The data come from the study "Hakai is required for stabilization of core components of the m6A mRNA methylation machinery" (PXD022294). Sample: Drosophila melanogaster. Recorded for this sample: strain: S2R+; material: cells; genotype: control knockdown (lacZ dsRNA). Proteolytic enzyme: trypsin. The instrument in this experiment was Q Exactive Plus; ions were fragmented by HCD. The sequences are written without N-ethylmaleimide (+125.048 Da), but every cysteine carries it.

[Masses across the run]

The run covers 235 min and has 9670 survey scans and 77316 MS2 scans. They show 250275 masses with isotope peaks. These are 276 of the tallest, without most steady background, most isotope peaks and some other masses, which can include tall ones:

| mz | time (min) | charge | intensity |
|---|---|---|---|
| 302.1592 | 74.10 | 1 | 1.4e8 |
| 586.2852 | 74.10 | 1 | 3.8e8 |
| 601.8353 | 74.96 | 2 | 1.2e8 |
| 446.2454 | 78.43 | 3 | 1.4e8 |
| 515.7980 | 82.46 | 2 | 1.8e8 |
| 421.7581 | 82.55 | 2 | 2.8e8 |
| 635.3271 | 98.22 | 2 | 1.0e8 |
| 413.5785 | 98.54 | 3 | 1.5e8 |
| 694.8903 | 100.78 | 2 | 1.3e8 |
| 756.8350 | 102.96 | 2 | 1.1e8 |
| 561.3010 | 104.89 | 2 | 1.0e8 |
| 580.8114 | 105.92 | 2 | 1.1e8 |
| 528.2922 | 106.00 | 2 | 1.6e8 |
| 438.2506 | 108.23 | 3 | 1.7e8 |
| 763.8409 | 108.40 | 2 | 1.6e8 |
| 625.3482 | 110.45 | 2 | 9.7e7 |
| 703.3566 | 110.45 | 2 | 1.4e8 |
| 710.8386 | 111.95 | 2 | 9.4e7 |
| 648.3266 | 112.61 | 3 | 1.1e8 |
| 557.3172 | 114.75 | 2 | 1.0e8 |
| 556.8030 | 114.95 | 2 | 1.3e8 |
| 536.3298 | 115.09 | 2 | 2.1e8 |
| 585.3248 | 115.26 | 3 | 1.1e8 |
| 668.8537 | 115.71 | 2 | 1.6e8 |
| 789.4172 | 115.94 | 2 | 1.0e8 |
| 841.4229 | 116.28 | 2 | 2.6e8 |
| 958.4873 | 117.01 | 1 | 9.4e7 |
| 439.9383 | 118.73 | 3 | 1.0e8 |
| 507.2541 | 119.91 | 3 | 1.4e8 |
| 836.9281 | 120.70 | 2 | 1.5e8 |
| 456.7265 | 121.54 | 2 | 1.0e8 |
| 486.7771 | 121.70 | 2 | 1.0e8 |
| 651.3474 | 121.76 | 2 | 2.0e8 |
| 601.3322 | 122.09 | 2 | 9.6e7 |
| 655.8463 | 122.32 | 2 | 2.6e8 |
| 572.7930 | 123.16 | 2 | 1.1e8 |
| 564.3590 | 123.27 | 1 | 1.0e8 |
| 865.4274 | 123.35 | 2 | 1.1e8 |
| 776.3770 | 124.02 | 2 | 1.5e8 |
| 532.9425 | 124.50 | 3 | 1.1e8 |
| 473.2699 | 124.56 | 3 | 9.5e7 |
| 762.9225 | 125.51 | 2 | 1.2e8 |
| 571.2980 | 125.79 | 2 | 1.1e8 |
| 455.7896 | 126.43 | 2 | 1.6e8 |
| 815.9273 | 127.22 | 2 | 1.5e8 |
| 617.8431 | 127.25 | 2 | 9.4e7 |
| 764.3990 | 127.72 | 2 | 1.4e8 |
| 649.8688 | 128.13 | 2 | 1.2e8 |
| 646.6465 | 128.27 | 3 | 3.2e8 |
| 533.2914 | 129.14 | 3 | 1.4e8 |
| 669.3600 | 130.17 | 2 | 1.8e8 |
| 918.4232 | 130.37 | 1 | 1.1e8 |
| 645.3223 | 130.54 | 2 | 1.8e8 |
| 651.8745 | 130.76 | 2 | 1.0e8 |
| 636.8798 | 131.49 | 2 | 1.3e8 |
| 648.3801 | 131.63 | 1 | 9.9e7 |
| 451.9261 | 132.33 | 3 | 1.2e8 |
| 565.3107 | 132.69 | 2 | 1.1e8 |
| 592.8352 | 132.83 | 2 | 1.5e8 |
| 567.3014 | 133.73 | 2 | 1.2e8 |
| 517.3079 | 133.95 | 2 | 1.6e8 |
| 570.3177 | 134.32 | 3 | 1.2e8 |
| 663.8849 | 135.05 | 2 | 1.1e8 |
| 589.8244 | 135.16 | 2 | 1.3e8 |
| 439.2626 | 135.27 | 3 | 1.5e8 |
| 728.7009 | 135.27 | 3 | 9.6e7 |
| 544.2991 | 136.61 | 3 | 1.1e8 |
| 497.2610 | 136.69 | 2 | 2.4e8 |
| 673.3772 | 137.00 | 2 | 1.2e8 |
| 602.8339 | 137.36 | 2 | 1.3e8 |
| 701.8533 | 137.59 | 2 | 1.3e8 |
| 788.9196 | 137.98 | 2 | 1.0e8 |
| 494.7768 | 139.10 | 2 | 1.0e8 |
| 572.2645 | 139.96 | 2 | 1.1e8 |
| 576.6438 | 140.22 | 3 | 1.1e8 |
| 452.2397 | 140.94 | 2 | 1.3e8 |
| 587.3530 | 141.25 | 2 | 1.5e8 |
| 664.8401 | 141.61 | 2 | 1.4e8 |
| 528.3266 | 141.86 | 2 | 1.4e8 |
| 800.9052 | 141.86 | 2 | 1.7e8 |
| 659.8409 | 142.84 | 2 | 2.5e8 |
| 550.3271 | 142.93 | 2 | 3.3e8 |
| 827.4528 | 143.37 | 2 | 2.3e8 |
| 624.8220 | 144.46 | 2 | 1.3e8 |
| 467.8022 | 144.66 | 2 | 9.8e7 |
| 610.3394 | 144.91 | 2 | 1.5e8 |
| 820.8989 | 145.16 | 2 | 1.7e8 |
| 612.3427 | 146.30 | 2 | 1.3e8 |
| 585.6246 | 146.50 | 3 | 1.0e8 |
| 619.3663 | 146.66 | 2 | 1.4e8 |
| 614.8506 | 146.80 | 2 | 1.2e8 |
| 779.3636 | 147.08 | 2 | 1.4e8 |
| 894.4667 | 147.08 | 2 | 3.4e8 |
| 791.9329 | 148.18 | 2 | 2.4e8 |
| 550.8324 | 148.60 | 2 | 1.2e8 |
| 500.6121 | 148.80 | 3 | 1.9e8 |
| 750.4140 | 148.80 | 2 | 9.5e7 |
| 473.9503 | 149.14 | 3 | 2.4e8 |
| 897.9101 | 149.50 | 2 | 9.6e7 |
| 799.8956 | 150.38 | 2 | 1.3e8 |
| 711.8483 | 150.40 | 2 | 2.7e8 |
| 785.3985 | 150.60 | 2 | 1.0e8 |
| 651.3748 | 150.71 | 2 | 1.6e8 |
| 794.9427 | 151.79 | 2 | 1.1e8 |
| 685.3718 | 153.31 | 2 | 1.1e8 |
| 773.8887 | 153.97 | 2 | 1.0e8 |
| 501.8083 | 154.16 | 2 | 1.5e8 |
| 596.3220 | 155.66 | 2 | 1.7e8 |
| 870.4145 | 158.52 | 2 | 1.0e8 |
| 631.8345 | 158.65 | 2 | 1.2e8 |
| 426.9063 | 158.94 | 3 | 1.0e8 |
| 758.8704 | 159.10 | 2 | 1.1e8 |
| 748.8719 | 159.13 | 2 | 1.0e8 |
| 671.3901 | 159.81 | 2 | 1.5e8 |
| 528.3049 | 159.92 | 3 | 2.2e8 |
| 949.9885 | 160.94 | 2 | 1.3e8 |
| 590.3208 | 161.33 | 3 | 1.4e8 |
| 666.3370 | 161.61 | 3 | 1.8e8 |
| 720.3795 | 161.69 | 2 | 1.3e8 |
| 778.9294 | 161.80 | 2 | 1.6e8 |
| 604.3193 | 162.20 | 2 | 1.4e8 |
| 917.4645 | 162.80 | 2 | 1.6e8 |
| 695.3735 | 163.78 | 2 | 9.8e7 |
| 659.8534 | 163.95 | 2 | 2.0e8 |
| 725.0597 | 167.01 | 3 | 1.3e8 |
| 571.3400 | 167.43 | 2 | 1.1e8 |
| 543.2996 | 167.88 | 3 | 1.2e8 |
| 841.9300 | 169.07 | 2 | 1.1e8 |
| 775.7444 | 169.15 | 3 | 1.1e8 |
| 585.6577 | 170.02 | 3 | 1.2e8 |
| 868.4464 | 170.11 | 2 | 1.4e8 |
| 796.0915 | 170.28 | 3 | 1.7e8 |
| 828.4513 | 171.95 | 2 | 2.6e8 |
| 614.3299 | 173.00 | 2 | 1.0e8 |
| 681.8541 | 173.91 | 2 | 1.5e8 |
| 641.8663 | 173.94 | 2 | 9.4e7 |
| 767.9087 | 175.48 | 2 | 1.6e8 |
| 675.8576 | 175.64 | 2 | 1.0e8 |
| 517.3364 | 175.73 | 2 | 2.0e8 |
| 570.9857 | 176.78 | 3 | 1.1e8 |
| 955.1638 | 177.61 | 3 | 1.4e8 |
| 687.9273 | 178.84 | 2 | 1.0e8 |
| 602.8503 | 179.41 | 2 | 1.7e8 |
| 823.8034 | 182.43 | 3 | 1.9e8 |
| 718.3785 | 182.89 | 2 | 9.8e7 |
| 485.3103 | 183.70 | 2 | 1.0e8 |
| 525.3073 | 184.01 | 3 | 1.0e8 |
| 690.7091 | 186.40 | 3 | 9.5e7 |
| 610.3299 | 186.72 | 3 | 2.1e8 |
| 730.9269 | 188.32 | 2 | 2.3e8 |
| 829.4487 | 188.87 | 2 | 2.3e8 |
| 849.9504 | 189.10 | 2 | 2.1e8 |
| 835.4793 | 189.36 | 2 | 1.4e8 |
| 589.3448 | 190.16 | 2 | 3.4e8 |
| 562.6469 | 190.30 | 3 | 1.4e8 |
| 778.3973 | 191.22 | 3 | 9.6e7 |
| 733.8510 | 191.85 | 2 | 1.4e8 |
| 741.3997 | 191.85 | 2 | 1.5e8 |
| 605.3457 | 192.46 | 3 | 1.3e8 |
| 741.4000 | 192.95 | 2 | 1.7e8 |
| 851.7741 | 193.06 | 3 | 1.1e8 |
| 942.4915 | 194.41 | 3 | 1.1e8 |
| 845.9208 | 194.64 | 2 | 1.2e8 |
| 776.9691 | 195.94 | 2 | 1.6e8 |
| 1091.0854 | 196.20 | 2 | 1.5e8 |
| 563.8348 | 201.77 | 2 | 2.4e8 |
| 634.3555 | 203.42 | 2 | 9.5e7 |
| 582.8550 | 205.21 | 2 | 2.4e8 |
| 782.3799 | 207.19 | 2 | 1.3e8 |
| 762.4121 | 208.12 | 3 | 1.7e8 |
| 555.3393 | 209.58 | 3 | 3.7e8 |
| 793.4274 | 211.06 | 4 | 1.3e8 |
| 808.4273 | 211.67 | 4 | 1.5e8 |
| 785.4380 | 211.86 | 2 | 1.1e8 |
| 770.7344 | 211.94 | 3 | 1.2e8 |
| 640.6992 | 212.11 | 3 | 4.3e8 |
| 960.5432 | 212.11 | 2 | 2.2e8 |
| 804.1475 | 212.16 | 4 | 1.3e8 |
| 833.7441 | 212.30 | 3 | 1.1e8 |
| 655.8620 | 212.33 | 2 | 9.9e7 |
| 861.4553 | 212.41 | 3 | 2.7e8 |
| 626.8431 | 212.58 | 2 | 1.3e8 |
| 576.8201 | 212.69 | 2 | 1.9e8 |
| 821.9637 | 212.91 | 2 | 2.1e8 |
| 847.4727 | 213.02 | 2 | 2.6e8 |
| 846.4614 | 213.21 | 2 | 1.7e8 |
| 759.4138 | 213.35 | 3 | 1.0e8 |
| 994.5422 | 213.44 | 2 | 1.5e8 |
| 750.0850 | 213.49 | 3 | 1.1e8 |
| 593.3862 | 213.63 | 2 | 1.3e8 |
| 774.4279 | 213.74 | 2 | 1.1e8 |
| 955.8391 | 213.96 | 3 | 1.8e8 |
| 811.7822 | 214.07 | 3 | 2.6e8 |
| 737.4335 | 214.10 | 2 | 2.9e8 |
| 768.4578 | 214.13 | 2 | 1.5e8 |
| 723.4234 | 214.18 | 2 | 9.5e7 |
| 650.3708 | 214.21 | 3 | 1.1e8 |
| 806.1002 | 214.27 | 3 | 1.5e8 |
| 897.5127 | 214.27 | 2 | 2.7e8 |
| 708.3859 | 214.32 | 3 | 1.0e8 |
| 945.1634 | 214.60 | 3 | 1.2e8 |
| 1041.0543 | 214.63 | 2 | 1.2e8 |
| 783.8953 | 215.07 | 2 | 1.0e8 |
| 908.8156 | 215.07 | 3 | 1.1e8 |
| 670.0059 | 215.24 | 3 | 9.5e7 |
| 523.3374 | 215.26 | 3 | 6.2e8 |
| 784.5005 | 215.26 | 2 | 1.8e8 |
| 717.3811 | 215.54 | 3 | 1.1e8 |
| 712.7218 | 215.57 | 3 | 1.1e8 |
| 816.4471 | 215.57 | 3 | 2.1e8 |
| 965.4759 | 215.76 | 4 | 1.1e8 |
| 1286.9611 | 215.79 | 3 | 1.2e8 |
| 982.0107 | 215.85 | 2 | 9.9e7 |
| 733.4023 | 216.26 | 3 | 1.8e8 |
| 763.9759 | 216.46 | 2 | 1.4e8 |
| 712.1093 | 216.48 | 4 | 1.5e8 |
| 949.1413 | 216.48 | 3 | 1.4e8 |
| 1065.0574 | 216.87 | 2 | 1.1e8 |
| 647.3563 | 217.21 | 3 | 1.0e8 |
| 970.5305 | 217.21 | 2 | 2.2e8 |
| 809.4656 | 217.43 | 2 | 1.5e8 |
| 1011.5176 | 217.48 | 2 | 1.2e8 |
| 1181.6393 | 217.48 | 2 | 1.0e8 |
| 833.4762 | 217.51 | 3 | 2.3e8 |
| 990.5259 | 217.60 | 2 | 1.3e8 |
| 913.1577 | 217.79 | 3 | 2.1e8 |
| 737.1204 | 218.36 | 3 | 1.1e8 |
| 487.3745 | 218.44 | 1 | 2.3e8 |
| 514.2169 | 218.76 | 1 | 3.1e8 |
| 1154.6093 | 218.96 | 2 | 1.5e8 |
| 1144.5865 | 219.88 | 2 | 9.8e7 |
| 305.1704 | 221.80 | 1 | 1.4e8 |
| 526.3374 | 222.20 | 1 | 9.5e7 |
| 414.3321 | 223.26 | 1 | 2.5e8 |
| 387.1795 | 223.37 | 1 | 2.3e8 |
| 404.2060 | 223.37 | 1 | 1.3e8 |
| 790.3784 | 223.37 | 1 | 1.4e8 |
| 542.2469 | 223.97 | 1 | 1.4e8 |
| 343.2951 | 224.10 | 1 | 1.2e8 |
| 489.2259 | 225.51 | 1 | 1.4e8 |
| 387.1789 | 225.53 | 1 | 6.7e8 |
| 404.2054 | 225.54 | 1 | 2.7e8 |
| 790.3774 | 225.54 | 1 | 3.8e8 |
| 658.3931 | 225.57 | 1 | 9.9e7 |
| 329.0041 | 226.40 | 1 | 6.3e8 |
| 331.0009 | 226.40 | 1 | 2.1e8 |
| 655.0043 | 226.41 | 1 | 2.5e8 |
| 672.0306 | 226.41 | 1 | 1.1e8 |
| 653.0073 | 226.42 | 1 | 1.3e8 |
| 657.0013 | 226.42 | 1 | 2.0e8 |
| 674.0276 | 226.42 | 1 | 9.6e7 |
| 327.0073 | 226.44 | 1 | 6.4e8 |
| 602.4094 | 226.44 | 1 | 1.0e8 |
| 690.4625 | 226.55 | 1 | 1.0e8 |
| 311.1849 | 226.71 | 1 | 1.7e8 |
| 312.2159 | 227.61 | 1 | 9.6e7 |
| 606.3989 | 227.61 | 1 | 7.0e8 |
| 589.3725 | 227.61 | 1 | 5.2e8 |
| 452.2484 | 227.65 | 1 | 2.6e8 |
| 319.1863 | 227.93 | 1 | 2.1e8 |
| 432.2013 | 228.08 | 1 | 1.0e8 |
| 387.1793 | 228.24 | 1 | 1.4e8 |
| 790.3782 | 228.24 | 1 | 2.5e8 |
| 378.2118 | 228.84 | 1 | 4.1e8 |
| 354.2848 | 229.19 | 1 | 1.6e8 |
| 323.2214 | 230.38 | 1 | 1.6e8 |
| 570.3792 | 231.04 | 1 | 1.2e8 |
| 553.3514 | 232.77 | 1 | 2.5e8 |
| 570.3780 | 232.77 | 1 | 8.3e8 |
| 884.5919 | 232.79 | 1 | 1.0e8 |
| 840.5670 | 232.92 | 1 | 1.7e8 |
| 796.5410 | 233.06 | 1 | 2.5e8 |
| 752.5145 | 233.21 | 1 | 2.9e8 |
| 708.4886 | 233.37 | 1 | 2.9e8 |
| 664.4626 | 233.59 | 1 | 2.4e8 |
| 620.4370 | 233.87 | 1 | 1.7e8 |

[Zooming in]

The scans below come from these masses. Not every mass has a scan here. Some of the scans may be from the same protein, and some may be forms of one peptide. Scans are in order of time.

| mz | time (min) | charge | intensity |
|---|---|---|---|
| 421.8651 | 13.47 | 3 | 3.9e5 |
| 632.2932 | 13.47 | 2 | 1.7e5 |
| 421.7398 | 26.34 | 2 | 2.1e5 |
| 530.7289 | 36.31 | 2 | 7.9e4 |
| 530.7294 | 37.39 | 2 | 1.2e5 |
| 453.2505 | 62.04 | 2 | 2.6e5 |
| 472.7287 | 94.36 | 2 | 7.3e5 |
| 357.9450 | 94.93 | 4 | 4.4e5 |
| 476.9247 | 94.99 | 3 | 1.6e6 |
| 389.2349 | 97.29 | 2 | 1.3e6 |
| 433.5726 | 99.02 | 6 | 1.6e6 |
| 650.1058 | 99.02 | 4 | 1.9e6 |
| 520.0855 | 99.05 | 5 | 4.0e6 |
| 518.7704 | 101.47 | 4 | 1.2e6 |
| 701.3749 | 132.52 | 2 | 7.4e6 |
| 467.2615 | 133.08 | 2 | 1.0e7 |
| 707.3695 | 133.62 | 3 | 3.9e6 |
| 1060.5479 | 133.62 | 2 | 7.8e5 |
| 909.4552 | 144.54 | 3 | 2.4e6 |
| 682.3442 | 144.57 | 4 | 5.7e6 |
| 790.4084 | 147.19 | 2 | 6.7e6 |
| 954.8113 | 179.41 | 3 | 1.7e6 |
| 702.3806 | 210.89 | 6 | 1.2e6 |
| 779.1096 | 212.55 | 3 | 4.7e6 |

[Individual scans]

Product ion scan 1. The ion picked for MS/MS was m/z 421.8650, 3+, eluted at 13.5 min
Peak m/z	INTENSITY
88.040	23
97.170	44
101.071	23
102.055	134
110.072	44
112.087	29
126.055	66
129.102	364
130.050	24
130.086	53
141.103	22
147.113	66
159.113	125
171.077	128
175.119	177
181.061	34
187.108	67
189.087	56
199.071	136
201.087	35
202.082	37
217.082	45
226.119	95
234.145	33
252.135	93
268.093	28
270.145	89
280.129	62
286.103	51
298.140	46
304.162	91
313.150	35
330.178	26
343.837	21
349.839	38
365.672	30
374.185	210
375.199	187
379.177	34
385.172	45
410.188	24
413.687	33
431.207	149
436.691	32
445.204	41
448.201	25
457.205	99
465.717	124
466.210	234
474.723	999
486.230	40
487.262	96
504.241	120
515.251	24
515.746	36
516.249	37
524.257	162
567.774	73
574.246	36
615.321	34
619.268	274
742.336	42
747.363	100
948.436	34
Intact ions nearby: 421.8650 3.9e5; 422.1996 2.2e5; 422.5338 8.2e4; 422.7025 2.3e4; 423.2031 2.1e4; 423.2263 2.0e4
Fragment ions:
* 175.119 = y1
* 304.162 = y2
* 375.199 = y3
* 504.241 = y4
* 619.268 = y5
* 747.363 = y6
* 374.185 = y6 2+
* 431.207 = y7 2+
* 948.436 = y8
* 474.723 = y8 2+
* 524.257 = y9 2+
* 349.839 = y9 3+
* 567.774 = y10 2+
* 217.082 = b2
* 486.230 = y4-H2O
* 365.672 = y6-NH3 2+
* 465.717 = y8-H2O 2+
* 466.210 = y8-NH3 2+
* 515.251 = y9-H2O 2+
* 515.746 = y9-NH3 2+
* 199.071 = b2-H2O
* 298.140 = b3-H2O
* 385.172 = b4-H2O
* 742.336 = b7-H2O
* 102.055 = a1
* 189.087 = a2
* 159.113 = internal SV-CO
* 187.108 = internal SV
* 201.087 = internal EA
* 202.082 = internal SN
* 330.178 = internal SNK
* 445.204 = internal SNKD
* 88.040 = immonium D
* 112.087 = immonium R-NH3
* 516.249 = y9-NH3 2+ M+1
Top candidate: ESVSNKDEAER
Confidence: high
Close rivals: none

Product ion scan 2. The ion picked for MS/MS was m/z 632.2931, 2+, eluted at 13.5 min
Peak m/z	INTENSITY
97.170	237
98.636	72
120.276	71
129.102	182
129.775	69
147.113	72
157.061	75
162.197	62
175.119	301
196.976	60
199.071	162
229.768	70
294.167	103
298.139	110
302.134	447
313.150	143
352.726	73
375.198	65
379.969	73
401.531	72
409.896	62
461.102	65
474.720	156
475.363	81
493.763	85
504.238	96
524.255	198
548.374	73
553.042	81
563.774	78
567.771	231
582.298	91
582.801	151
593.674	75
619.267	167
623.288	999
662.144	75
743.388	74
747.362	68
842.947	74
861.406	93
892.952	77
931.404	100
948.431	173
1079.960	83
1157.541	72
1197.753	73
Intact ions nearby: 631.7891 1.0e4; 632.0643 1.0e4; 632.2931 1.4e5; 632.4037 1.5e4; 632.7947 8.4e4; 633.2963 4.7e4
The same neutral mass as scan 1, in a different charge state and at about the same time. The peaks in common include scan 1's y3, y4, y5, y6, y8, y8 2+, y9 2+ and y10 2+.
Fragment ions:
* 175.119 = y1
* 375.198 = y3
* 504.238 = y4
* 619.267 = y5
* 747.362 = y6
* 861.406 = y7
* 948.431 = y8
* 474.720 = y8 2+
* 524.255 = y9 2+
* 567.771 = y10 2+
* 931.404 = y8-NH3
* 199.071 = b2-H2O
* 298.139 = b3-H2O
* 623.288 = precursor-H2O 2+
Top candidate: ESVSNKDEAER
Confidence: high
Close rivals: none

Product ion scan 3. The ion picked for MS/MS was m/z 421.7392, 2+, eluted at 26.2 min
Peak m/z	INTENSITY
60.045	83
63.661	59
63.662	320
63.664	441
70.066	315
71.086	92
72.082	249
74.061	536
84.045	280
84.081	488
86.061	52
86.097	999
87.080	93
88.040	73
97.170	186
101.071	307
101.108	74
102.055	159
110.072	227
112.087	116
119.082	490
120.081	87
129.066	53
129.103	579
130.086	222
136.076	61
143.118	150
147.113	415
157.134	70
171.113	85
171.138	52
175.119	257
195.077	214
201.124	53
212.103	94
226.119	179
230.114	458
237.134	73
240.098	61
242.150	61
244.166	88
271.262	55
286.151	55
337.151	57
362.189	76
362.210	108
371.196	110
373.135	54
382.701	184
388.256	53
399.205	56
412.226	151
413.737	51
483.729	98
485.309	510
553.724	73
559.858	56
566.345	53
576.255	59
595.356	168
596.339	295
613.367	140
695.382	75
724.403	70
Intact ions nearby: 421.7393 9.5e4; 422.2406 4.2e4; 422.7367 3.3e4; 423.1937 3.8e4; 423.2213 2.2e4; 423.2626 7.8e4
Fragment ions:
* 147.113 = y1
* 388.256 = y3
* 485.309 = y4
* 613.367 = y5
* 230.114 = b2
* 129.103 = y1-H2O
* 130.086 = y1-NH3
* 596.339 = y5-NH3
* 724.403 = y6-NH3
* 212.103 = b2-H2O
* 74.061 = a1
* 70.066 = immonium P
* 84.045 = immonium Q-NH3
* 84.081 = immonium K-NH3
* 86.097 = immonium L/I
* 101.071 = immonium Q
* 101.108 = immonium K
Top candidate: TQQPQLK
Confidence: high
Close rivals: none

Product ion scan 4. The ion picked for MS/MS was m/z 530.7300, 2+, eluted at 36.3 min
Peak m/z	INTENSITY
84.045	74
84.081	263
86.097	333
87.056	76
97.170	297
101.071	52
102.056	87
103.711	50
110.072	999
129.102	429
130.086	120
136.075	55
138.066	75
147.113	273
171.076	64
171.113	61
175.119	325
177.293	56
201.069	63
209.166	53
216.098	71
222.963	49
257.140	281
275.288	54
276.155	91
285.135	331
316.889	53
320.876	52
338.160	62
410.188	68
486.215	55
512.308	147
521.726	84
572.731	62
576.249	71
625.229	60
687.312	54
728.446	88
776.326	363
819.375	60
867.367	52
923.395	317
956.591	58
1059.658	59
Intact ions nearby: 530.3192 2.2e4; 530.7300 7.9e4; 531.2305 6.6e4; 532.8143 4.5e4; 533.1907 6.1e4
Fragment ions:
* 147.113 = y1
* 576.249 = y4
* 776.326 = y6
* 923.395 = y7
* 285.135 = b2
* 129.102 = y1-H2O
* 130.086 = y1-NH3
* 338.160 = b3-H2O
* 257.140 = a2
* 521.726 = precursor-H2O 2+
* 84.045 = immonium E-H2O
* 84.081 = immonium K-NH3
* 87.056 = immonium N
* 102.056 = immonium E
* 110.072 = immonium H
Top candidate: HFAENCSK
Confidence: high
Close rivals: none

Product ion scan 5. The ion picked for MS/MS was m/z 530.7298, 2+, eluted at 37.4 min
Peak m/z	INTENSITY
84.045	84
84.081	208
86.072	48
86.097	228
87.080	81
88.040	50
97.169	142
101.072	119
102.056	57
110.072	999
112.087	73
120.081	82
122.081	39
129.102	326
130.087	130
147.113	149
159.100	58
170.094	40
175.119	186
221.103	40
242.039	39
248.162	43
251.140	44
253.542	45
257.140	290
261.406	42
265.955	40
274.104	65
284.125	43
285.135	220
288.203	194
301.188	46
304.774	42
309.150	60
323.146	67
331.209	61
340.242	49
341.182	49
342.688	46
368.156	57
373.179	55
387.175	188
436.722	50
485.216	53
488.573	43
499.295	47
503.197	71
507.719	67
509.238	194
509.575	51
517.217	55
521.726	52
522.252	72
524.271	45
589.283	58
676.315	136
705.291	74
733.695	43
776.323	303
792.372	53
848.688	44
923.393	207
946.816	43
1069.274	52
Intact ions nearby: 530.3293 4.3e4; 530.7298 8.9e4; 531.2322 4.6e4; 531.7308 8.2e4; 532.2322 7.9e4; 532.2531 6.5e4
The same precursor as scan 4. Recurring here: that scan's b2, y1, y6 and y7.
Fragment ions:
* 147.113 = y1
* 705.291 = y5
* 776.323 = y6
* 923.393 = y7
* 285.135 = b2
* 485.216 = b4
* 129.102 = y1-H2O
* 130.087 = y1-NH3
* 257.140 = a2
* 521.726 = precursor-H2O 2+
* 84.045 = immonium E-H2O
* 84.081 = immonium K-NH3
* 102.056 = immonium E
* 110.072 = immonium H
* 120.081 = immonium F
Top candidate: HFAENCSK
Confidence: high
Close rivals: none

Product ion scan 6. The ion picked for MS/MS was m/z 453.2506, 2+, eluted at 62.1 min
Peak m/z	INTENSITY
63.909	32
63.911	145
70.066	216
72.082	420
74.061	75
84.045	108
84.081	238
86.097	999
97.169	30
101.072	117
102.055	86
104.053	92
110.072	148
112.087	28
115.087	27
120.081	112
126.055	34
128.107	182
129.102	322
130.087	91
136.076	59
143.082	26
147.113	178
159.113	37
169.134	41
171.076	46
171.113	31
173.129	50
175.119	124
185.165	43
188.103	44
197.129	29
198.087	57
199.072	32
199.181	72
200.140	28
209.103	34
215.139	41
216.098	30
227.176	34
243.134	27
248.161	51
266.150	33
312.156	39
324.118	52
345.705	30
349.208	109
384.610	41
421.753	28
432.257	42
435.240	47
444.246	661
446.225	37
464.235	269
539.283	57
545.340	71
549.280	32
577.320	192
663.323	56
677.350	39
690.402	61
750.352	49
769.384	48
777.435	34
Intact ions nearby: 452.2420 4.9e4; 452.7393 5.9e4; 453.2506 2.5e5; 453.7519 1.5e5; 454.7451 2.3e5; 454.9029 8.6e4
Fragment ions:
* 147.113 = y1
* 248.161 = y2
* 349.208 = y3
* 464.235 = y4
* 577.320 = y5
* 690.402 = y6
* 345.705 = y6 2+
* 777.435 = y7
* 216.098 = b2
* 129.102 = y1-H2O
* 130.087 = y1-NH3
* 446.225 = y4-H2O
* 198.087 = b2-H2O
* 199.072 = b2-NH3
* 312.156 = b3-NH3
* 539.283 = b5-H2O
* 101.072 = a1
* 188.103 = a2
* 444.246 = precursor-H2O 2+
* 199.181 = internal LL-CO
* 227.176 = internal LL
* 74.061 = immonium T
* 84.045 = immonium Q-NH3
* 84.081 = immonium K-NH3
* 86.097 = immonium L/I
Top candidate: QSLLDTTK
Confidence: high
Close rivals: none

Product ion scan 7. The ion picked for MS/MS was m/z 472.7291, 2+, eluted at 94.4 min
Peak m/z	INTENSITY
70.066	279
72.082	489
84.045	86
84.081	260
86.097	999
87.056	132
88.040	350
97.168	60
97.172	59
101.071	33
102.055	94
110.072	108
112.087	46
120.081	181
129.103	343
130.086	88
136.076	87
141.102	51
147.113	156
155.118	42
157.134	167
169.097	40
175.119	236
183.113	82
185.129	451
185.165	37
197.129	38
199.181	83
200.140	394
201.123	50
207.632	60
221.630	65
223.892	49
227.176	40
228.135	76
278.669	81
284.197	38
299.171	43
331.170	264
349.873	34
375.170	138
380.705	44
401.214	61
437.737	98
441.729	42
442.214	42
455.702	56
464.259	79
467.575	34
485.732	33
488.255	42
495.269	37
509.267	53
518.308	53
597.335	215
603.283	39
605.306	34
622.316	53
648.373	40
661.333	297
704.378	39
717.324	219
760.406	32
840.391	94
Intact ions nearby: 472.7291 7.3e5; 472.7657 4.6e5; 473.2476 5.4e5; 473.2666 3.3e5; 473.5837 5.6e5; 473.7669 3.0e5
Fragment ions:
* 147.113 = y1
* 375.170 = y2
* 488.255 = y3
* 603.283 = y4
* 717.324 = y5
* 228.135 = b2
* 129.103 = y1-H2O
* 130.086 = y1-NH3
* 87.056 = a1
* 200.140 = a2
* 84.081 = immonium K-NH3
* 86.097 = immonium L/I
* 88.040 = immonium D
Top candidate: NLNDICK
Confidence: high
Close rivals: none

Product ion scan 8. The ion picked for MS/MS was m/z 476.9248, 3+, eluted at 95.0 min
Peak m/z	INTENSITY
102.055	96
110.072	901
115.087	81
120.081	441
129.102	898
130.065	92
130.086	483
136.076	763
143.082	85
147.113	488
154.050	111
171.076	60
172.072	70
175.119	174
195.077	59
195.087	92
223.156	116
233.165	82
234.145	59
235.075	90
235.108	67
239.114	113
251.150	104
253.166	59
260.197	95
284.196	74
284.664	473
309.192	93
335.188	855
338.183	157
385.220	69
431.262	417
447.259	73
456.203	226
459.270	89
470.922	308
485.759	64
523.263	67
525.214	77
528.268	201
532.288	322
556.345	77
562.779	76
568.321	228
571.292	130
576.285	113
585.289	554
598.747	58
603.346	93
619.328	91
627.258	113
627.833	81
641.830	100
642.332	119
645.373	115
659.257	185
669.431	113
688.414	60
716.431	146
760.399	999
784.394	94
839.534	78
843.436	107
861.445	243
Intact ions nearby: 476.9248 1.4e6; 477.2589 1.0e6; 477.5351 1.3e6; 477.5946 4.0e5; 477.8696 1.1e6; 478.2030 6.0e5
Fragment ions:
* 147.113 = y1
* 260.197 = y2
* 431.262 = y4
* 568.321 = y5
* 284.664 = y5 2+
* 335.188 = y6 2+
* 784.394 = y7
* 385.220 = b3
* 532.288 = b4
* 645.373 = b5
* 760.399 = b6
* 861.445 = b7
* 528.268 = b9 2+
* 585.289 = b10 2+
* 641.830 = b11 2+
* 129.102 = y1-H2O
* 130.086 = y1-NH3
* 253.166 = b2-NH3
* 843.436 = b7-H2O
* 576.285 = b10-H2O 2+
* 470.922 = precursor-H2O 3+
* 172.072 = internal GN
* 195.087 = internal HG
* 239.114 = internal TH
* 110.072 = immonium H
* 120.081 = immonium F
* 642.332 = b11 2+ M+1
Top candidate: LRDFLDTHGNLK
Confidence: high
Close rivals: none

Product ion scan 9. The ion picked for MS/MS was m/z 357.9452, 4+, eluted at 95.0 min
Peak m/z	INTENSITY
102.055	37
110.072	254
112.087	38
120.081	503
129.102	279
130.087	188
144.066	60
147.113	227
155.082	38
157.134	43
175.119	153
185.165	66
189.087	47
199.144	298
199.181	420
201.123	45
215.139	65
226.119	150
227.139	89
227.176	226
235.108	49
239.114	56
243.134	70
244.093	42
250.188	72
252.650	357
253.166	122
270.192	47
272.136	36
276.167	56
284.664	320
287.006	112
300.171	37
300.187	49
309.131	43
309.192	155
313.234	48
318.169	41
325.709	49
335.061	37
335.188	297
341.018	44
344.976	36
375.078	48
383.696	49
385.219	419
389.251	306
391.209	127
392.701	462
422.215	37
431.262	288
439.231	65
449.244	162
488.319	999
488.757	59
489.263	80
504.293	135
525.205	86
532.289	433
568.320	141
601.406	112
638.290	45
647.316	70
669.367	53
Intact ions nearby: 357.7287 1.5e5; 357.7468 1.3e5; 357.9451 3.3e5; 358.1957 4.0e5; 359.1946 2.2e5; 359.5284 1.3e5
Same neutral mass as scan 8, in a different charge state and at about the same time. The peaks in common include that scan's b3, b4, y1, y4, y5, y5 2+ and y6 2+.
Fragment ions:
* 147.113 = y1
* 431.262 = y4
* 568.320 = y5
* 284.664 = y5 2+
* 669.367 = y6
* 335.188 = y6 2+
* 392.701 = y7 2+
* 449.244 = y8 2+
* 439.231 = y11 3+
* 270.192 = b2
* 385.219 = b3
* 532.289 = b4
* 129.102 = y1-H2O
* 130.087 = y1-NH3
* 383.696 = y7-H2O 2+
* 253.166 = b2-NH3
* 504.293 = a4
* 239.114 = internal TH
* 272.136 = internal RD
* 309.131 = internal HGN
* 422.215 = internal HGNL
* 110.072 = immonium H
* 112.087 = immonium R-NH3
* 120.081 = immonium F
Top candidate: LRDFLDTHGNLK
Confidence: high
Close rivals: none

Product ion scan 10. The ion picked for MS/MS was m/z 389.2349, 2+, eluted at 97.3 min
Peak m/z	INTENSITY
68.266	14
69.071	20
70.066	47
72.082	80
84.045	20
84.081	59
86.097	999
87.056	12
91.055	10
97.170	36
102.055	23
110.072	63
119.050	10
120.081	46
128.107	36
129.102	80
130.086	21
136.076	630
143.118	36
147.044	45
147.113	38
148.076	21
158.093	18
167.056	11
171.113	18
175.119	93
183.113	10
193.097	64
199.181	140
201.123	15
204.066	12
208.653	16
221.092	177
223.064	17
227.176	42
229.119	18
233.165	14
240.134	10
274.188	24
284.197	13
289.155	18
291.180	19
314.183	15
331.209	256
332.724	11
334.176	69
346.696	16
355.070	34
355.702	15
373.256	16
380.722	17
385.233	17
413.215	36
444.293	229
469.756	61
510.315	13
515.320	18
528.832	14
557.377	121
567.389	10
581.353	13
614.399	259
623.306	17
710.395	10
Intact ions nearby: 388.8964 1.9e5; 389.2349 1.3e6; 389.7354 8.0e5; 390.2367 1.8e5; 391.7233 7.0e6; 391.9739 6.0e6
Fragment ions:
* 175.119 = y1
* 274.188 = y2
* 331.209 = y3
* 444.293 = y4
* 557.377 = y5
* 614.399 = y6
* 221.092 = b2
* 334.176 = b3
* 158.093 = y1-NH3
* 314.183 = y3-NH3
* 193.097 = a2
* 380.722 = precursor-NH3 2+
* 143.118 = internal GL-CO
* 171.113 = internal GL
* 284.197 = internal GLI
* 72.082 = immonium V
* 86.097 = immonium L/I
* 136.076 = immonium Y
Top candidate: YGLIGVR
Confidence: high
Close rivals: none
Likely interfering peptide: IILDEAHVVR [z=3] - b2 227.176, y3 373.256, y4 510.315, y5 581.353, y6 710.395

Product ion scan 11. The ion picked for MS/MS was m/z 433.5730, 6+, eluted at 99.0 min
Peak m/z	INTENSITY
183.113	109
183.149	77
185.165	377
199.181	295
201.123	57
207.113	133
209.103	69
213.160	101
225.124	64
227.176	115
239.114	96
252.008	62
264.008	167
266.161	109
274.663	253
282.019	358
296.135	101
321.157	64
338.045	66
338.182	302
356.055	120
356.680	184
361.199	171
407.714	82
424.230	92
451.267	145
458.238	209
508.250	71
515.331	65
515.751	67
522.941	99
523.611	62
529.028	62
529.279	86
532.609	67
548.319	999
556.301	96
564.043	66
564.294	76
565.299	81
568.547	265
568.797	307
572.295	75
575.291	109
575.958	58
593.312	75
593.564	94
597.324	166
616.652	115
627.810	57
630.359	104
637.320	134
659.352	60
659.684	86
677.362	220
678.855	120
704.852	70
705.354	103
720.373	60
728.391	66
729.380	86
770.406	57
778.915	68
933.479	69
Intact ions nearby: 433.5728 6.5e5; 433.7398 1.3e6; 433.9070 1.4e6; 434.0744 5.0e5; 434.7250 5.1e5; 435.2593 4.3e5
Fragment ions:
* 338.182 = y2
* 451.267 = y3
* 548.319 = y4
* 274.663 = y4 2+
* 677.362 = y5
* 407.714 = y6 2+
* 458.238 = y7 2+
* 515.751 = y8 2+
* 572.295 = y9 2+
* 704.852 = y11 2+
* 616.652 = y15 3+
* 659.352 = y16 3+
* 227.176 = b2
* 321.157 = y2-NH3
* 627.810 = y10-NH3 2+
* 199.181 = a2
* 296.135 = internal SAH
* 424.230 = internal SAHK
* 659.684 = y16 3+ M+1
* 705.354 = y11 2+ M+1
Top candidate: LLVSAHKPTLQHQIDTHEPIYR
Confidence: high
Close rivals: none

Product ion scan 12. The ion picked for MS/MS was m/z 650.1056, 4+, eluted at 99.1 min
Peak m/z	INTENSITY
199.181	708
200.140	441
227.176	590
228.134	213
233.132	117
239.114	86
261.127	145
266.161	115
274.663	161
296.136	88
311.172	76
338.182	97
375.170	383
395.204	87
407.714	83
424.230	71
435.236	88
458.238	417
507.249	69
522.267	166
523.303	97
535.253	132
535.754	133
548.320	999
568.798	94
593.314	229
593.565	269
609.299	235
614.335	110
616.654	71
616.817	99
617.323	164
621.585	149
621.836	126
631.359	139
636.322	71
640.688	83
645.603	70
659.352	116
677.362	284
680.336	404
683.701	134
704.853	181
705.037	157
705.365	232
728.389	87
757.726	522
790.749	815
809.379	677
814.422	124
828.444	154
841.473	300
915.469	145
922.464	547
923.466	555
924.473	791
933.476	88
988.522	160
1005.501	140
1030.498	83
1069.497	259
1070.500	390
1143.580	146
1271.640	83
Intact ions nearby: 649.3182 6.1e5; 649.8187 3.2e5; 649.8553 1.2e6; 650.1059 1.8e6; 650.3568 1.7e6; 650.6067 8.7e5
Fragment ions:
* 338.182 = y2
* 548.320 = y4
* 274.663 = y4 2+
* 677.362 = y5
* 814.422 = y6
* 407.714 = y6 2+
* 915.469 = y7
* 458.238 = y7 2+
* 1030.498 = y8
* 1143.580 = y9
* 1271.640 = y10
* 636.322 = y10 2+
* 704.853 = y11 2+
* 924.473 = y15 2+
* 616.654 = y15 3+
* 988.522 = y16 2+
* 659.352 = y16 3+
* 705.037 = y17 3+
* 757.726 = y19 3+
* 790.749 = y20 3+
* 593.314 = y20 4+
* 828.444 = y21 3+
* 621.585 = y21 4+
* 227.176 = b2
* 841.473 = b15 2+
* 640.688 = b17 3+
* 683.701 = b18 3+
* 199.181 = a2
* 645.603 = precursor-NH3 4+
* 239.114 = internal TH
* 266.161 = internal HK
* 296.136 = internal SAH
* 395.204 = internal VSAH
* 424.230 = internal SAHK
* 705.365 = internal PTLQHQ
* 593.565 = y20 4+ M+1
* 621.836 = y21 4+ M+1
Top candidate: LLVSAHKPTLQHQIDTHEPIYR as its M+1 isotope
Confidence: high
Close rivals: none

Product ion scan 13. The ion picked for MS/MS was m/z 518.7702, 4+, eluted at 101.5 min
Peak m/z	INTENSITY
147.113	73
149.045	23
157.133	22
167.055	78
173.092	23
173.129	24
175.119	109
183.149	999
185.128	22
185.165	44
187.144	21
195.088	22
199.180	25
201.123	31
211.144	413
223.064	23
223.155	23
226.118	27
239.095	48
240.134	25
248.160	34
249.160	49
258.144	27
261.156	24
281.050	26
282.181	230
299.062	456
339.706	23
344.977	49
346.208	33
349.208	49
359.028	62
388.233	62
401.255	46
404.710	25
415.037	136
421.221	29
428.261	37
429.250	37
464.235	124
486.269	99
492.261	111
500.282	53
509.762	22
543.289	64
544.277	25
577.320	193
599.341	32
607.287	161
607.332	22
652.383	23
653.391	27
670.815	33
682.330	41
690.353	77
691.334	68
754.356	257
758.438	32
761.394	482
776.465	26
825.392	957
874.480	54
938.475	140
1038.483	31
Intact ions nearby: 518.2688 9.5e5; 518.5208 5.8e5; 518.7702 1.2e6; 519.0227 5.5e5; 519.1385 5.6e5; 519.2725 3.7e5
Fragment ions:
* 147.113 = y1
* 248.160 = y2
* 349.208 = y3
* 464.235 = y4
* 577.320 = y5
* 599.341 = b5
* 1038.483 = b8
* 691.334 = b11 2+
* 682.330 = b11-H2O 2+
Top candidate: KILEDM[+15.9949]YEKQSLLDTTK as its M+1 isotope
Confidence: fairly high
Close rivals: none

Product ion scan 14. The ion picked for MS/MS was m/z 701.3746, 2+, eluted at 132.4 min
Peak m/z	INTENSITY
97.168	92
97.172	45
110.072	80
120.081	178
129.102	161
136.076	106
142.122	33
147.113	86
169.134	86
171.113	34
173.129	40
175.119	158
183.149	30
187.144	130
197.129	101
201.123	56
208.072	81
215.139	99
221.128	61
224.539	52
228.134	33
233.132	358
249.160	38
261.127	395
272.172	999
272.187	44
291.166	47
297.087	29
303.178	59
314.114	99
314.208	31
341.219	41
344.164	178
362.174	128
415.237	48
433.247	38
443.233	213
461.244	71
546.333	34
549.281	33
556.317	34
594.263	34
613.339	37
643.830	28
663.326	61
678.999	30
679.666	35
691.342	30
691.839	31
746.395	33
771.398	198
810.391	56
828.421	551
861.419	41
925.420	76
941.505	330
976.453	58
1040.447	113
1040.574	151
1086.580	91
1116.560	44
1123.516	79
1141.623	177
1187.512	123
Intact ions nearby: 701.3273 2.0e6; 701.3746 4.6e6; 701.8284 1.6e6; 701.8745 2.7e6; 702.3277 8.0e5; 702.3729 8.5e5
Fragment ions:
* 175.119 = y1
* 272.172 = y2
* 771.398 = y7
* 828.421 = y8
* 941.505 = y9
* 1040.574 = y10
* 1141.623 = y11
* 261.127 = b2
* 362.174 = b3
* 461.244 = b4
* 197.129 = b2-CH4SO
* 344.164 = b3-H2O
* 443.233 = b4-H2O
* 556.317 = b5-H2O
* 613.339 = b6-H2O
* 233.132 = a2
* 433.247 = a4
* 171.113 = internal LG
* 173.129 = internal TV-CO
* 201.123 = internal TV
* 314.208 = internal LTV
Top candidate: M[+15.9949]LTVLGPISSDPR
Confidence: high
Close rivals: none
Likely interfering peptide: LTFDDFNM[+15.9949]VQR [z=2] - b2 215.139, y2 303.178, y4 549.281, y5 663.326, y6 810.391, y7 925.420, y8 1040.447, y9 1187.512

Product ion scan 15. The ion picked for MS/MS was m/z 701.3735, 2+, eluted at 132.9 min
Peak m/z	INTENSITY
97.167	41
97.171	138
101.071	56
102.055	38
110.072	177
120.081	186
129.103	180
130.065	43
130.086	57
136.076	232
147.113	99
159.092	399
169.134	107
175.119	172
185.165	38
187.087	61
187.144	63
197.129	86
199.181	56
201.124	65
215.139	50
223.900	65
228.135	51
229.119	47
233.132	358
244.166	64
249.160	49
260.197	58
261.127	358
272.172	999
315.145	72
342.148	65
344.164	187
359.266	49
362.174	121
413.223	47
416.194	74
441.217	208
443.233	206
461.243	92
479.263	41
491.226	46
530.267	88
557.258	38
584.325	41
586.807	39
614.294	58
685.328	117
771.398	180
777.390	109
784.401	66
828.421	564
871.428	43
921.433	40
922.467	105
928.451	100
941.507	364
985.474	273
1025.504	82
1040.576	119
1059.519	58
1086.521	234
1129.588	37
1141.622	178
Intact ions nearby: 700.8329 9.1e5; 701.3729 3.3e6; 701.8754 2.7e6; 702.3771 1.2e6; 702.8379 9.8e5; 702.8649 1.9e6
The same precursor as scan 14 and at about the same time. Recurring here: scan 14's b4, y1, y2, y7, y8, y9, y10 and y11.
Fragment ions:
* 175.119 = y1
* 272.172 = y2
* 771.398 = y7
* 828.421 = y8
* 941.507 = y9
* 1040.576 = y10
* 1141.622 = y11
* 261.127 = b2
* 362.174 = b3
* 461.243 = b4
* 197.129 = b2-CH4SO
* 344.164 = b3-H2O
* 443.233 = b4-H2O
* 233.132 = a2
* 187.144 = internal LT-CO
* 201.124 = internal TV
* 215.139 = internal LT
Top candidate: M[+15.9949]LTVLGPISSDPR
Confidence: high
Close rivals: none

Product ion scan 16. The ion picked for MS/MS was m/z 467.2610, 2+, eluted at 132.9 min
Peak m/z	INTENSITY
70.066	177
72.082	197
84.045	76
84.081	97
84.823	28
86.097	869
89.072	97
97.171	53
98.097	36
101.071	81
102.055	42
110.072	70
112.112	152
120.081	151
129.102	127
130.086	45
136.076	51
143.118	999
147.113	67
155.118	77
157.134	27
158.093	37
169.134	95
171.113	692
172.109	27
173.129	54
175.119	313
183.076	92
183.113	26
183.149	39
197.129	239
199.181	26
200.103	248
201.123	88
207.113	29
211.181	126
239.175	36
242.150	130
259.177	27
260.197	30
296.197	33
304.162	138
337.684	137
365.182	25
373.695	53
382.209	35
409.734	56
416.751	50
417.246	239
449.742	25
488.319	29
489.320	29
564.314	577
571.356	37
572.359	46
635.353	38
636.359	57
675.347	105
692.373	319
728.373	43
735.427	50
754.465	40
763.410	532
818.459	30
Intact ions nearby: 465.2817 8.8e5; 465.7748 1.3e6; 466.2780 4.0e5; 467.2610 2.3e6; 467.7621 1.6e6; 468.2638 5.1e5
Fragment ions:
* 175.119 = y1
* 304.162 = y2
* 417.246 = y3
* 564.314 = y4
* 692.373 = y5
* 763.410 = y6
* 382.209 = y6 2+
* 171.113 = b2
* 242.150 = b3
* 158.093 = y1-NH3
* 675.347 = y5-NH3
* 337.684 = y5-H2O 2+
* 373.695 = y6-NH3 2+
* 143.118 = a2
* 172.109 = internal AQ-CO
* 200.103 = internal AQ
* 84.045 = immonium E-H2O
* 86.097 = immonium L/I
* 101.071 = immonium Q
* 102.055 = immonium E
* 120.081 = immonium F
Top candidate: GLAQFLER
Confidence: high
Close rivals: none

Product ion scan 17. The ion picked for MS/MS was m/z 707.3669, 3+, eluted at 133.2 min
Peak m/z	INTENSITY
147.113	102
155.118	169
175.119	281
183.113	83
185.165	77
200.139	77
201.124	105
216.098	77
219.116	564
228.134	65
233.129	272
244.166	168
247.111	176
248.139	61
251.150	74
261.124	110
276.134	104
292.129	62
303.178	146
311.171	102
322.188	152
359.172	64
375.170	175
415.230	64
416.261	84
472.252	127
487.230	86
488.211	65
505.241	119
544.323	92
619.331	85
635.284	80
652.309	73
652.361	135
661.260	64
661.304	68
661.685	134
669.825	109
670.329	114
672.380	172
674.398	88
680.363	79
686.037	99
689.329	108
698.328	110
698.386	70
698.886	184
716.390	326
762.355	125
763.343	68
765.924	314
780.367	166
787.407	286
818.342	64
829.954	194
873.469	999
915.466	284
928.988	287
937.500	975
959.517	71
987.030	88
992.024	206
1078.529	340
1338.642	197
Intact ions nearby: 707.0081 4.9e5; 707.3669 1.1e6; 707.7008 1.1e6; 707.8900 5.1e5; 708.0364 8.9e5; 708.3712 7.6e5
Fragment ions:
* 175.119 = y1
* 322.188 = y2
* 652.361 = y10 2+
* 716.390 = y11 2+
* 765.924 = y12 2+
* 829.954 = y13 2+
* 873.469 = y14 2+
* 937.500 = y15 2+
* 987.030 = y16 2+
* 247.111 = b2
* 375.170 = b3
* 689.329 = b6
* 928.988 = y15-NH3 2+
* 183.113 = b2-CH4SO
* 311.171 = b3-CH4SO
* 219.116 = a2
* 686.037 = precursor-CH4SO 3+
* 200.139 = internal VQ-CO
* 216.098 = internal QS
* 228.134 = internal VQ
Top candidate: M[+15.9949]VQSQVQQVQVLREEFR
Confidence: high
Close rivals: none

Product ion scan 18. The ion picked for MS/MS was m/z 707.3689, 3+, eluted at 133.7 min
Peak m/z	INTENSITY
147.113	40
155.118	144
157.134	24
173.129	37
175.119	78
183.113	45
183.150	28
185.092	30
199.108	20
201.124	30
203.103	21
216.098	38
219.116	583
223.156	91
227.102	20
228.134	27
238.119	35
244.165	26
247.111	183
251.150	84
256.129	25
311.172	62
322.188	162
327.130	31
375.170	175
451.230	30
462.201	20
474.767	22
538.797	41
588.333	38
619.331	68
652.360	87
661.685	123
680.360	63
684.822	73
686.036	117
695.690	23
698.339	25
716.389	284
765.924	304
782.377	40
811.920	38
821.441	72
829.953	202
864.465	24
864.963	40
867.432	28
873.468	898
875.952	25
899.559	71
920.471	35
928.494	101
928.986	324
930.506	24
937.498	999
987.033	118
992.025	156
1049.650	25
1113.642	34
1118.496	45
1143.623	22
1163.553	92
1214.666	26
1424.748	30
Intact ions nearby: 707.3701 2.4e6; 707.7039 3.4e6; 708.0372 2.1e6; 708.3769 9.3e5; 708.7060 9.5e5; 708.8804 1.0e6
Same precursor as scan 17 and at about the same time. Shared peaks include that scan's y2, y10 2+, y11 2+, y12 2+, y13 2+, y14 2+, y15 2+ and y16 2+.
Fragment ions:
* 175.119 = y1
* 322.188 = y2
* 451.230 = y3
* 474.767 = y7 2+
* 538.797 = y8 2+
* 588.333 = y9 2+
* 652.360 = y10 2+
* 716.389 = y11 2+
* 765.924 = y12 2+
* 829.953 = y13 2+
* 873.468 = y14 2+
* 937.498 = y15 2+
* 987.033 = y16 2+
* 247.111 = b2
* 375.170 = b3
* 462.201 = b4
* 821.441 = y13-NH3 2+
* 864.465 = y14-H2O 2+
* 864.963 = y14-NH3 2+
* 928.494 = y15-H2O 2+
* 928.986 = y15-NH3 2+
* 183.113 = b2-CH4SO
* 311.172 = b3-CH4SO
* 219.116 = a2
* 686.036 = precursor-CH4SO 3+
* 216.098 = internal QS
* 228.134 = internal VQ
Top candidate: M[+15.9949]VQSQVQQVQVLREEFR
Confidence: high
Close rivals: none

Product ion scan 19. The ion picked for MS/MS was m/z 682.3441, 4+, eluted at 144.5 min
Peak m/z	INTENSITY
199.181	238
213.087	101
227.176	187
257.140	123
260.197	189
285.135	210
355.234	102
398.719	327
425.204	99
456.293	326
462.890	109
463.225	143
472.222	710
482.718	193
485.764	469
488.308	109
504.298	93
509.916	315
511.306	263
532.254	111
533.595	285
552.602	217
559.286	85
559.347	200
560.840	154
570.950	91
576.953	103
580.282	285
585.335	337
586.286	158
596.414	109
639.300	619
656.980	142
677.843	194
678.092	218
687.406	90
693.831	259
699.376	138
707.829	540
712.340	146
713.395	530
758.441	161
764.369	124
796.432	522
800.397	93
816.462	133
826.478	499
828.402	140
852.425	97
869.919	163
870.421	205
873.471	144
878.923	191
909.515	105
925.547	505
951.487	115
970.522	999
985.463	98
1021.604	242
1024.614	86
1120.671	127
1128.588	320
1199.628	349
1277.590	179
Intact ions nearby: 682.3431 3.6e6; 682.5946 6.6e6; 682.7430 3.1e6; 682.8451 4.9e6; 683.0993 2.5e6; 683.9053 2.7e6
Fragment ions:
* 260.197 = y2
* 488.308 = y4
* 559.347 = y5
* 687.406 = y6
* 758.441 = y7
* 873.471 = y8
* 970.522 = y9
* 485.764 = y9 2+
* 1128.588 = y11
* 1199.628 = y12
* 285.135 = b2
* 712.340 = b6
* 425.204 = b7 2+
* 482.718 = b8 2+
* 532.254 = b9 2+
* 1277.590 = b11
* 639.300 = b11 2+
* 707.829 = b12 2+
* 472.222 = b12 3+
* 764.369 = b13 2+
* 509.916 = b13 3+
* 533.595 = b14 3+
* 828.402 = b15 2+
* 552.602 = b15 3+
* 878.923 = b16 2+
* 586.286 = b16 3+
* 656.980 = b18 3+
* 869.919 = b16-H2O 2+
* 257.140 = a2
* 677.843 = precursor-H2O 4+
* 678.092 = precursor-NH3 4+
* 213.087 = internal PD
* 870.421 = b16-H2O 2+ M+1
Top candidate: HFQELGHDVVDHLAGTPDAQAVEIK
Confidence: high
Close rivals: none
Likely interfering peptide: IIQKLPEQAVVLQEPIAR [z=3] - b2 227.176, b3 355.234, y4 456.293, y5 585.335, b5 596.414, y6 713.395, y7 826.478, y8 925.547, b9 1021.604, y9 1024.614, b10 1120.671

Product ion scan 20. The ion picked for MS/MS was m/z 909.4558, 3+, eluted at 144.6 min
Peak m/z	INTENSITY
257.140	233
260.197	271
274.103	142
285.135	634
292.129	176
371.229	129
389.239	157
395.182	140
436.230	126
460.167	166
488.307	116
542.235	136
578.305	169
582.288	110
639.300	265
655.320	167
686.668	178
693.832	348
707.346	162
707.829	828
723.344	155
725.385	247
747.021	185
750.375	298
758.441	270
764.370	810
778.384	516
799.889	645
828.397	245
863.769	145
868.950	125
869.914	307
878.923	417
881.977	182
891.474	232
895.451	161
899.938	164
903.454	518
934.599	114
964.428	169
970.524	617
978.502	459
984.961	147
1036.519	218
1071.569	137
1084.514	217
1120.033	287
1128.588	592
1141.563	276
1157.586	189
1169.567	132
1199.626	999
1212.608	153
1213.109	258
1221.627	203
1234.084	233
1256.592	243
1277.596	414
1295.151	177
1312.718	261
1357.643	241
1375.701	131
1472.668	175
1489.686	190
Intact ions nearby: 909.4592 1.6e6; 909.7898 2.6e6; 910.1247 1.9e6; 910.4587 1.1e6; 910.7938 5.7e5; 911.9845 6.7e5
The same neutral mass as scan 19, at another charge and at about the same time. The peaks in common include scan 19's b15 2+, b16 2+, y2, y4, y7, y9, y11 and y12.
Fragment ions:
* 260.197 = y2
* 389.239 = y3
* 488.307 = y4
* 758.441 = y7
* 970.524 = y9
* 1071.569 = y10
* 1128.588 = y11
* 1199.626 = y12
* 1312.718 = y13
* 725.385 = y14 2+
* 881.977 = y17 2+
* 1036.519 = y20 2+
* 1157.586 = y22 2+
* 1221.627 = y23 2+
* 1295.151 = y24 2+
* 863.769 = y24 3+
* 285.135 = b2
* 542.235 = b4
* 655.320 = b5
* 964.428 = b8
* 1277.596 = b11
* 639.300 = b11 2+
* 707.829 = b12 2+
* 764.370 = b13 2+
* 799.889 = b14 2+
* 828.397 = b15 2+
* 878.923 = b16 2+
* 984.961 = b18 2+
* 1084.514 = b20 2+
* 1120.033 = b21 2+
* 1169.567 = b22 2+
* 1234.084 = b23 2+
* 371.229 = y3-H2O
* 1212.608 = y23-H2O 2+
* 1213.109 = y23-NH3 2+
* 395.182 = b3-H2O
* 869.914 = b16-H2O 2+
* 257.140 = a2
* 903.454 = precursor-H2O 3+
* 582.288 = internal PDAQAV
Top candidate: HFQELGHDVVDHLAGTPDAQAVEIK
Confidence: high
Close rivals: none

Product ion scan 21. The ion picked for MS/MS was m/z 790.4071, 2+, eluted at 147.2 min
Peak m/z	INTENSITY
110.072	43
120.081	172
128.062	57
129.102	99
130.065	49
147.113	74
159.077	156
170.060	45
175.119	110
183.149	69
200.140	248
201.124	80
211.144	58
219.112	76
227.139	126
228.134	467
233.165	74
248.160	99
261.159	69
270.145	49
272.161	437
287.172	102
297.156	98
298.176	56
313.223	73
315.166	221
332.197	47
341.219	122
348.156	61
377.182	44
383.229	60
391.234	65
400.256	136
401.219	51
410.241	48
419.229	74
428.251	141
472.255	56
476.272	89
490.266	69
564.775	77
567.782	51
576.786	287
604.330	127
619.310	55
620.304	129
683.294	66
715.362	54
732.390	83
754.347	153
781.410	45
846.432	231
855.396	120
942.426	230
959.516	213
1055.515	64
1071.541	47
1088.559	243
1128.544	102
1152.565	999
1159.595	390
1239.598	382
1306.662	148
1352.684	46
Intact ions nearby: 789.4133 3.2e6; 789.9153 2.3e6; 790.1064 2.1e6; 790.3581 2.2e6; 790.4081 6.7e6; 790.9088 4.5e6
Fragment ions:
* 175.119 = y1
* 754.347 = y8
* 855.396 = y9
* 942.426 = y10
* 1055.515 = y11
* 1152.565 = y12
* 576.786 = y12 2+
* 1239.598 = y13
* 620.304 = y13 2+
* 1352.684 = y14
* 228.134 = b3
* 341.219 = b4
* 428.251 = b5
* 567.782 = y12-H2O 2+
* 410.241 = b5-H2O
* 200.140 = a3
* 313.223 = a4
* 400.256 = a5
* 781.410 = precursor-H2O 2+
* 159.077 = internal TG
* 183.149 = internal PL-CO
* 201.124 = internal LS
* 211.144 = internal PL
* 298.176 = internal LSP
* 120.081 = immonium F
Top candidate: GGILSPLSTGSSGFGSR
Confidence: high
Close rivals: none

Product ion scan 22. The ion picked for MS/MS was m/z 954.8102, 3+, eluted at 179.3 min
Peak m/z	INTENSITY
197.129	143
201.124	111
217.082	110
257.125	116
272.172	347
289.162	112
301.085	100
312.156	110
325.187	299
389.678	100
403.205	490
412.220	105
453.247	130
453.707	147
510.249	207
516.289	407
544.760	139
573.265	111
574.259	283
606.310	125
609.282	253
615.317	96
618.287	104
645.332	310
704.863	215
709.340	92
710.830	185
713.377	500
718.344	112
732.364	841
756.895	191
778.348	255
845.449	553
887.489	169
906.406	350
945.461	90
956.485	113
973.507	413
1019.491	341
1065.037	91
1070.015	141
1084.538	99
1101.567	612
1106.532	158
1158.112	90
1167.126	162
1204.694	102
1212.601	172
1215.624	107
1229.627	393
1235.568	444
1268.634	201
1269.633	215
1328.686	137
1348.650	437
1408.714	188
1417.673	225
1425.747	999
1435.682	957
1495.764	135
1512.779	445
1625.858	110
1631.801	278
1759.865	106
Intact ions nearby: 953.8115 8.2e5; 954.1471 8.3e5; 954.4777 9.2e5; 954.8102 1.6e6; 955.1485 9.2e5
Fragment ions:
* 289.162 = y2
* 403.205 = y3
* 516.289 = y4
* 645.332 = y5
* 732.364 = y6
* 845.449 = y7
* 973.507 = y8
* 1101.567 = y9
* 1229.627 = y10
* 615.317 = y10 2+
* 1328.686 = y11
* 1425.747 = y12
* 713.377 = y12 2+
* 1512.779 = y13
* 756.895 = y13 2+
* 1625.858 = y14
* 574.259 = b5
* 778.348 = b7
* 389.678 = b7 2+
* 906.406 = b8
* 453.707 = b8 2+
* 1019.491 = b9
* 510.249 = b9 2+
* 1106.532 = b10
* 1235.568 = b11
* 618.287 = b11 2+
* 1348.650 = b12
* 1435.682 = b13
* 718.344 = b13 2+
* 1631.801 = b15
* 1759.865 = b16
* 1065.037 = b19 2+
* 956.485 = y8-NH3
* 1084.538 = y9-NH3
* 1212.601 = y10-NH3
* 606.310 = y10-H2O 2+
* 1408.714 = y12-NH3
* 704.863 = y12-NH3 2+
* 1495.764 = y13-NH3
* 544.760 = b10-H2O 2+
* 609.282 = b11-H2O 2+
* 1417.673 = b13-H2O
* 709.340 = b13-H2O 2+
* 197.129 = internal PV
* 201.124 = internal LS
* 217.082 = internal SE
* 257.125 = internal QQ
* 325.187 = internal PVQ
* 412.220 = internal SPVQ
* 453.247 = internal PVQQ
Top candidate: RSSQDGFQLSELSPVQQQLSEINNR as its M+2 isotope
Confidence: high
Close rivals: none

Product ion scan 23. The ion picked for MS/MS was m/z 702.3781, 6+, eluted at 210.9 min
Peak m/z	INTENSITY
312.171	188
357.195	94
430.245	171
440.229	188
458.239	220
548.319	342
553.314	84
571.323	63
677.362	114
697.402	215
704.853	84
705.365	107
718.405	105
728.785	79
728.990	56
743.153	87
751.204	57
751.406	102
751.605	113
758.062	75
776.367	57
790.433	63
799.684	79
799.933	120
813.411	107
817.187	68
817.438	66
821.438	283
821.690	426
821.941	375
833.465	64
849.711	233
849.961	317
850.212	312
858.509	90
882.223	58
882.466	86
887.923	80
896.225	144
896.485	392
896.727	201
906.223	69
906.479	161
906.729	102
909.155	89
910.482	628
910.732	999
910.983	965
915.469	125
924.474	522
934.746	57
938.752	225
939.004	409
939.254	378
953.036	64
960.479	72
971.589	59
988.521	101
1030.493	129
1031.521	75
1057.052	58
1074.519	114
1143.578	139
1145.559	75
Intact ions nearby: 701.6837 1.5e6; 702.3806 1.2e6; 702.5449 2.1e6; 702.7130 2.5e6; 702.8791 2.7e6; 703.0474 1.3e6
Against scan 11, the neutral mass is about 1612.83 Da heavier. The peaks in common include scan 11's y4, y5 and y11 2+.
Fragment ions:
* 548.319 = y4
* 677.362 = y5
* 915.469 = y7
* 1030.493 = y8
* 1143.578 = y9
* 704.853 = y11 2+
* 924.474 = y15 2+
* 988.521 = y16 2+
* 1057.052 = y17 2+
* 458.239 = b4
* 571.323 = b5
* 440.229 = b4-H2O
* 553.314 = b5-H2O
* 430.245 = a4
Top candidate: TLGWLGGELSNLTDRLLVSAHKPTLQHQIDTHEPIYR
Confidence: fairly high
Close rivals: none

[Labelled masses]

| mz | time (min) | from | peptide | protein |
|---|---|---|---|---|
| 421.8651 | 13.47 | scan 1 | ESVSNKDEAER | shot |
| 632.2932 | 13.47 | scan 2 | ESVSNKDEAER | shot |
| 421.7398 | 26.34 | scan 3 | TQQPQLK | shot |
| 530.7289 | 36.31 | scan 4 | HFAENCSK | shot |
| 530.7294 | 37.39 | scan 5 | HFAENCSK | shot |
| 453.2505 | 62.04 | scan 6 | QSLLDTTK | shot |
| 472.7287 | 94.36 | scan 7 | NLNDICK | shot |
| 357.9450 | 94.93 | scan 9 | LRDFLDTHGNLK | shot |
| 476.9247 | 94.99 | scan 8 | LRDFLDTHGNLK | shot |
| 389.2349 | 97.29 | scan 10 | YGLIGVR | shot |
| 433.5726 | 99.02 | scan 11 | LLVSAHKPTLQHQIDTHEPIYR | shot |
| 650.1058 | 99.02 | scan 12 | LLVSAHKPTLQHQIDTHEPIYR as its M+1 isotope | shot |
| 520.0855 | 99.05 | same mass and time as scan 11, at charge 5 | LLVSAHKPTLQHQIDTHEPIYR | shot |
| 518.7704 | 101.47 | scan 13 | KILEDM[+15.9949]YEKQSLLDTTK as its M+1 isotope | shot |
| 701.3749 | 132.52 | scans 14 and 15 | M[+15.9949]LTVLGPISSDPR | shot |
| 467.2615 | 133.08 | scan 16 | GLAQFLER | shot |
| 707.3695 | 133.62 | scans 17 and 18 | M[+15.9949]VQSQVQQVQVLREEFR | shot |
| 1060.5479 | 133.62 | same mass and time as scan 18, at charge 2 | M[+15.9949]VQSQVQQVQVLREEFR | shot |
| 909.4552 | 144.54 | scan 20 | HFQELGHDVVDHLAGTPDAQAVEIK | shot |
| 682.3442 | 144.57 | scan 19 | HFQELGHDVVDHLAGTPDAQAVEIK | shot |
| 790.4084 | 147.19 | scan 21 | GGILSPLSTGSSGFGSR | shot |
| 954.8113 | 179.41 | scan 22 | RSSQDGFQLSELSPVQQQLSEINNR as its M+2 isotope | shot |
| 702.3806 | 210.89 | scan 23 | TLGWLGGELSNLTDRLLVSAHKPTLQHQIDTHEPIYR | shot |
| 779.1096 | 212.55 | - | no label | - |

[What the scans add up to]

- Scans 1, 2, 3, 4, 5, 6, 7, 8, 9, 10, 11, 12, 13, 14, 15, 16, 17, 18, 19, 20, 21, 22 and 23: 16 peptides of Short stop, isoform H (shot, A1Z9J3). These scans cover residues 5627-5675, 5699-5706, 5714-5724, 5731-5747, 5779-5785, 5794-5805, 5814-5875 and 6012-6056 of its 8805 residues.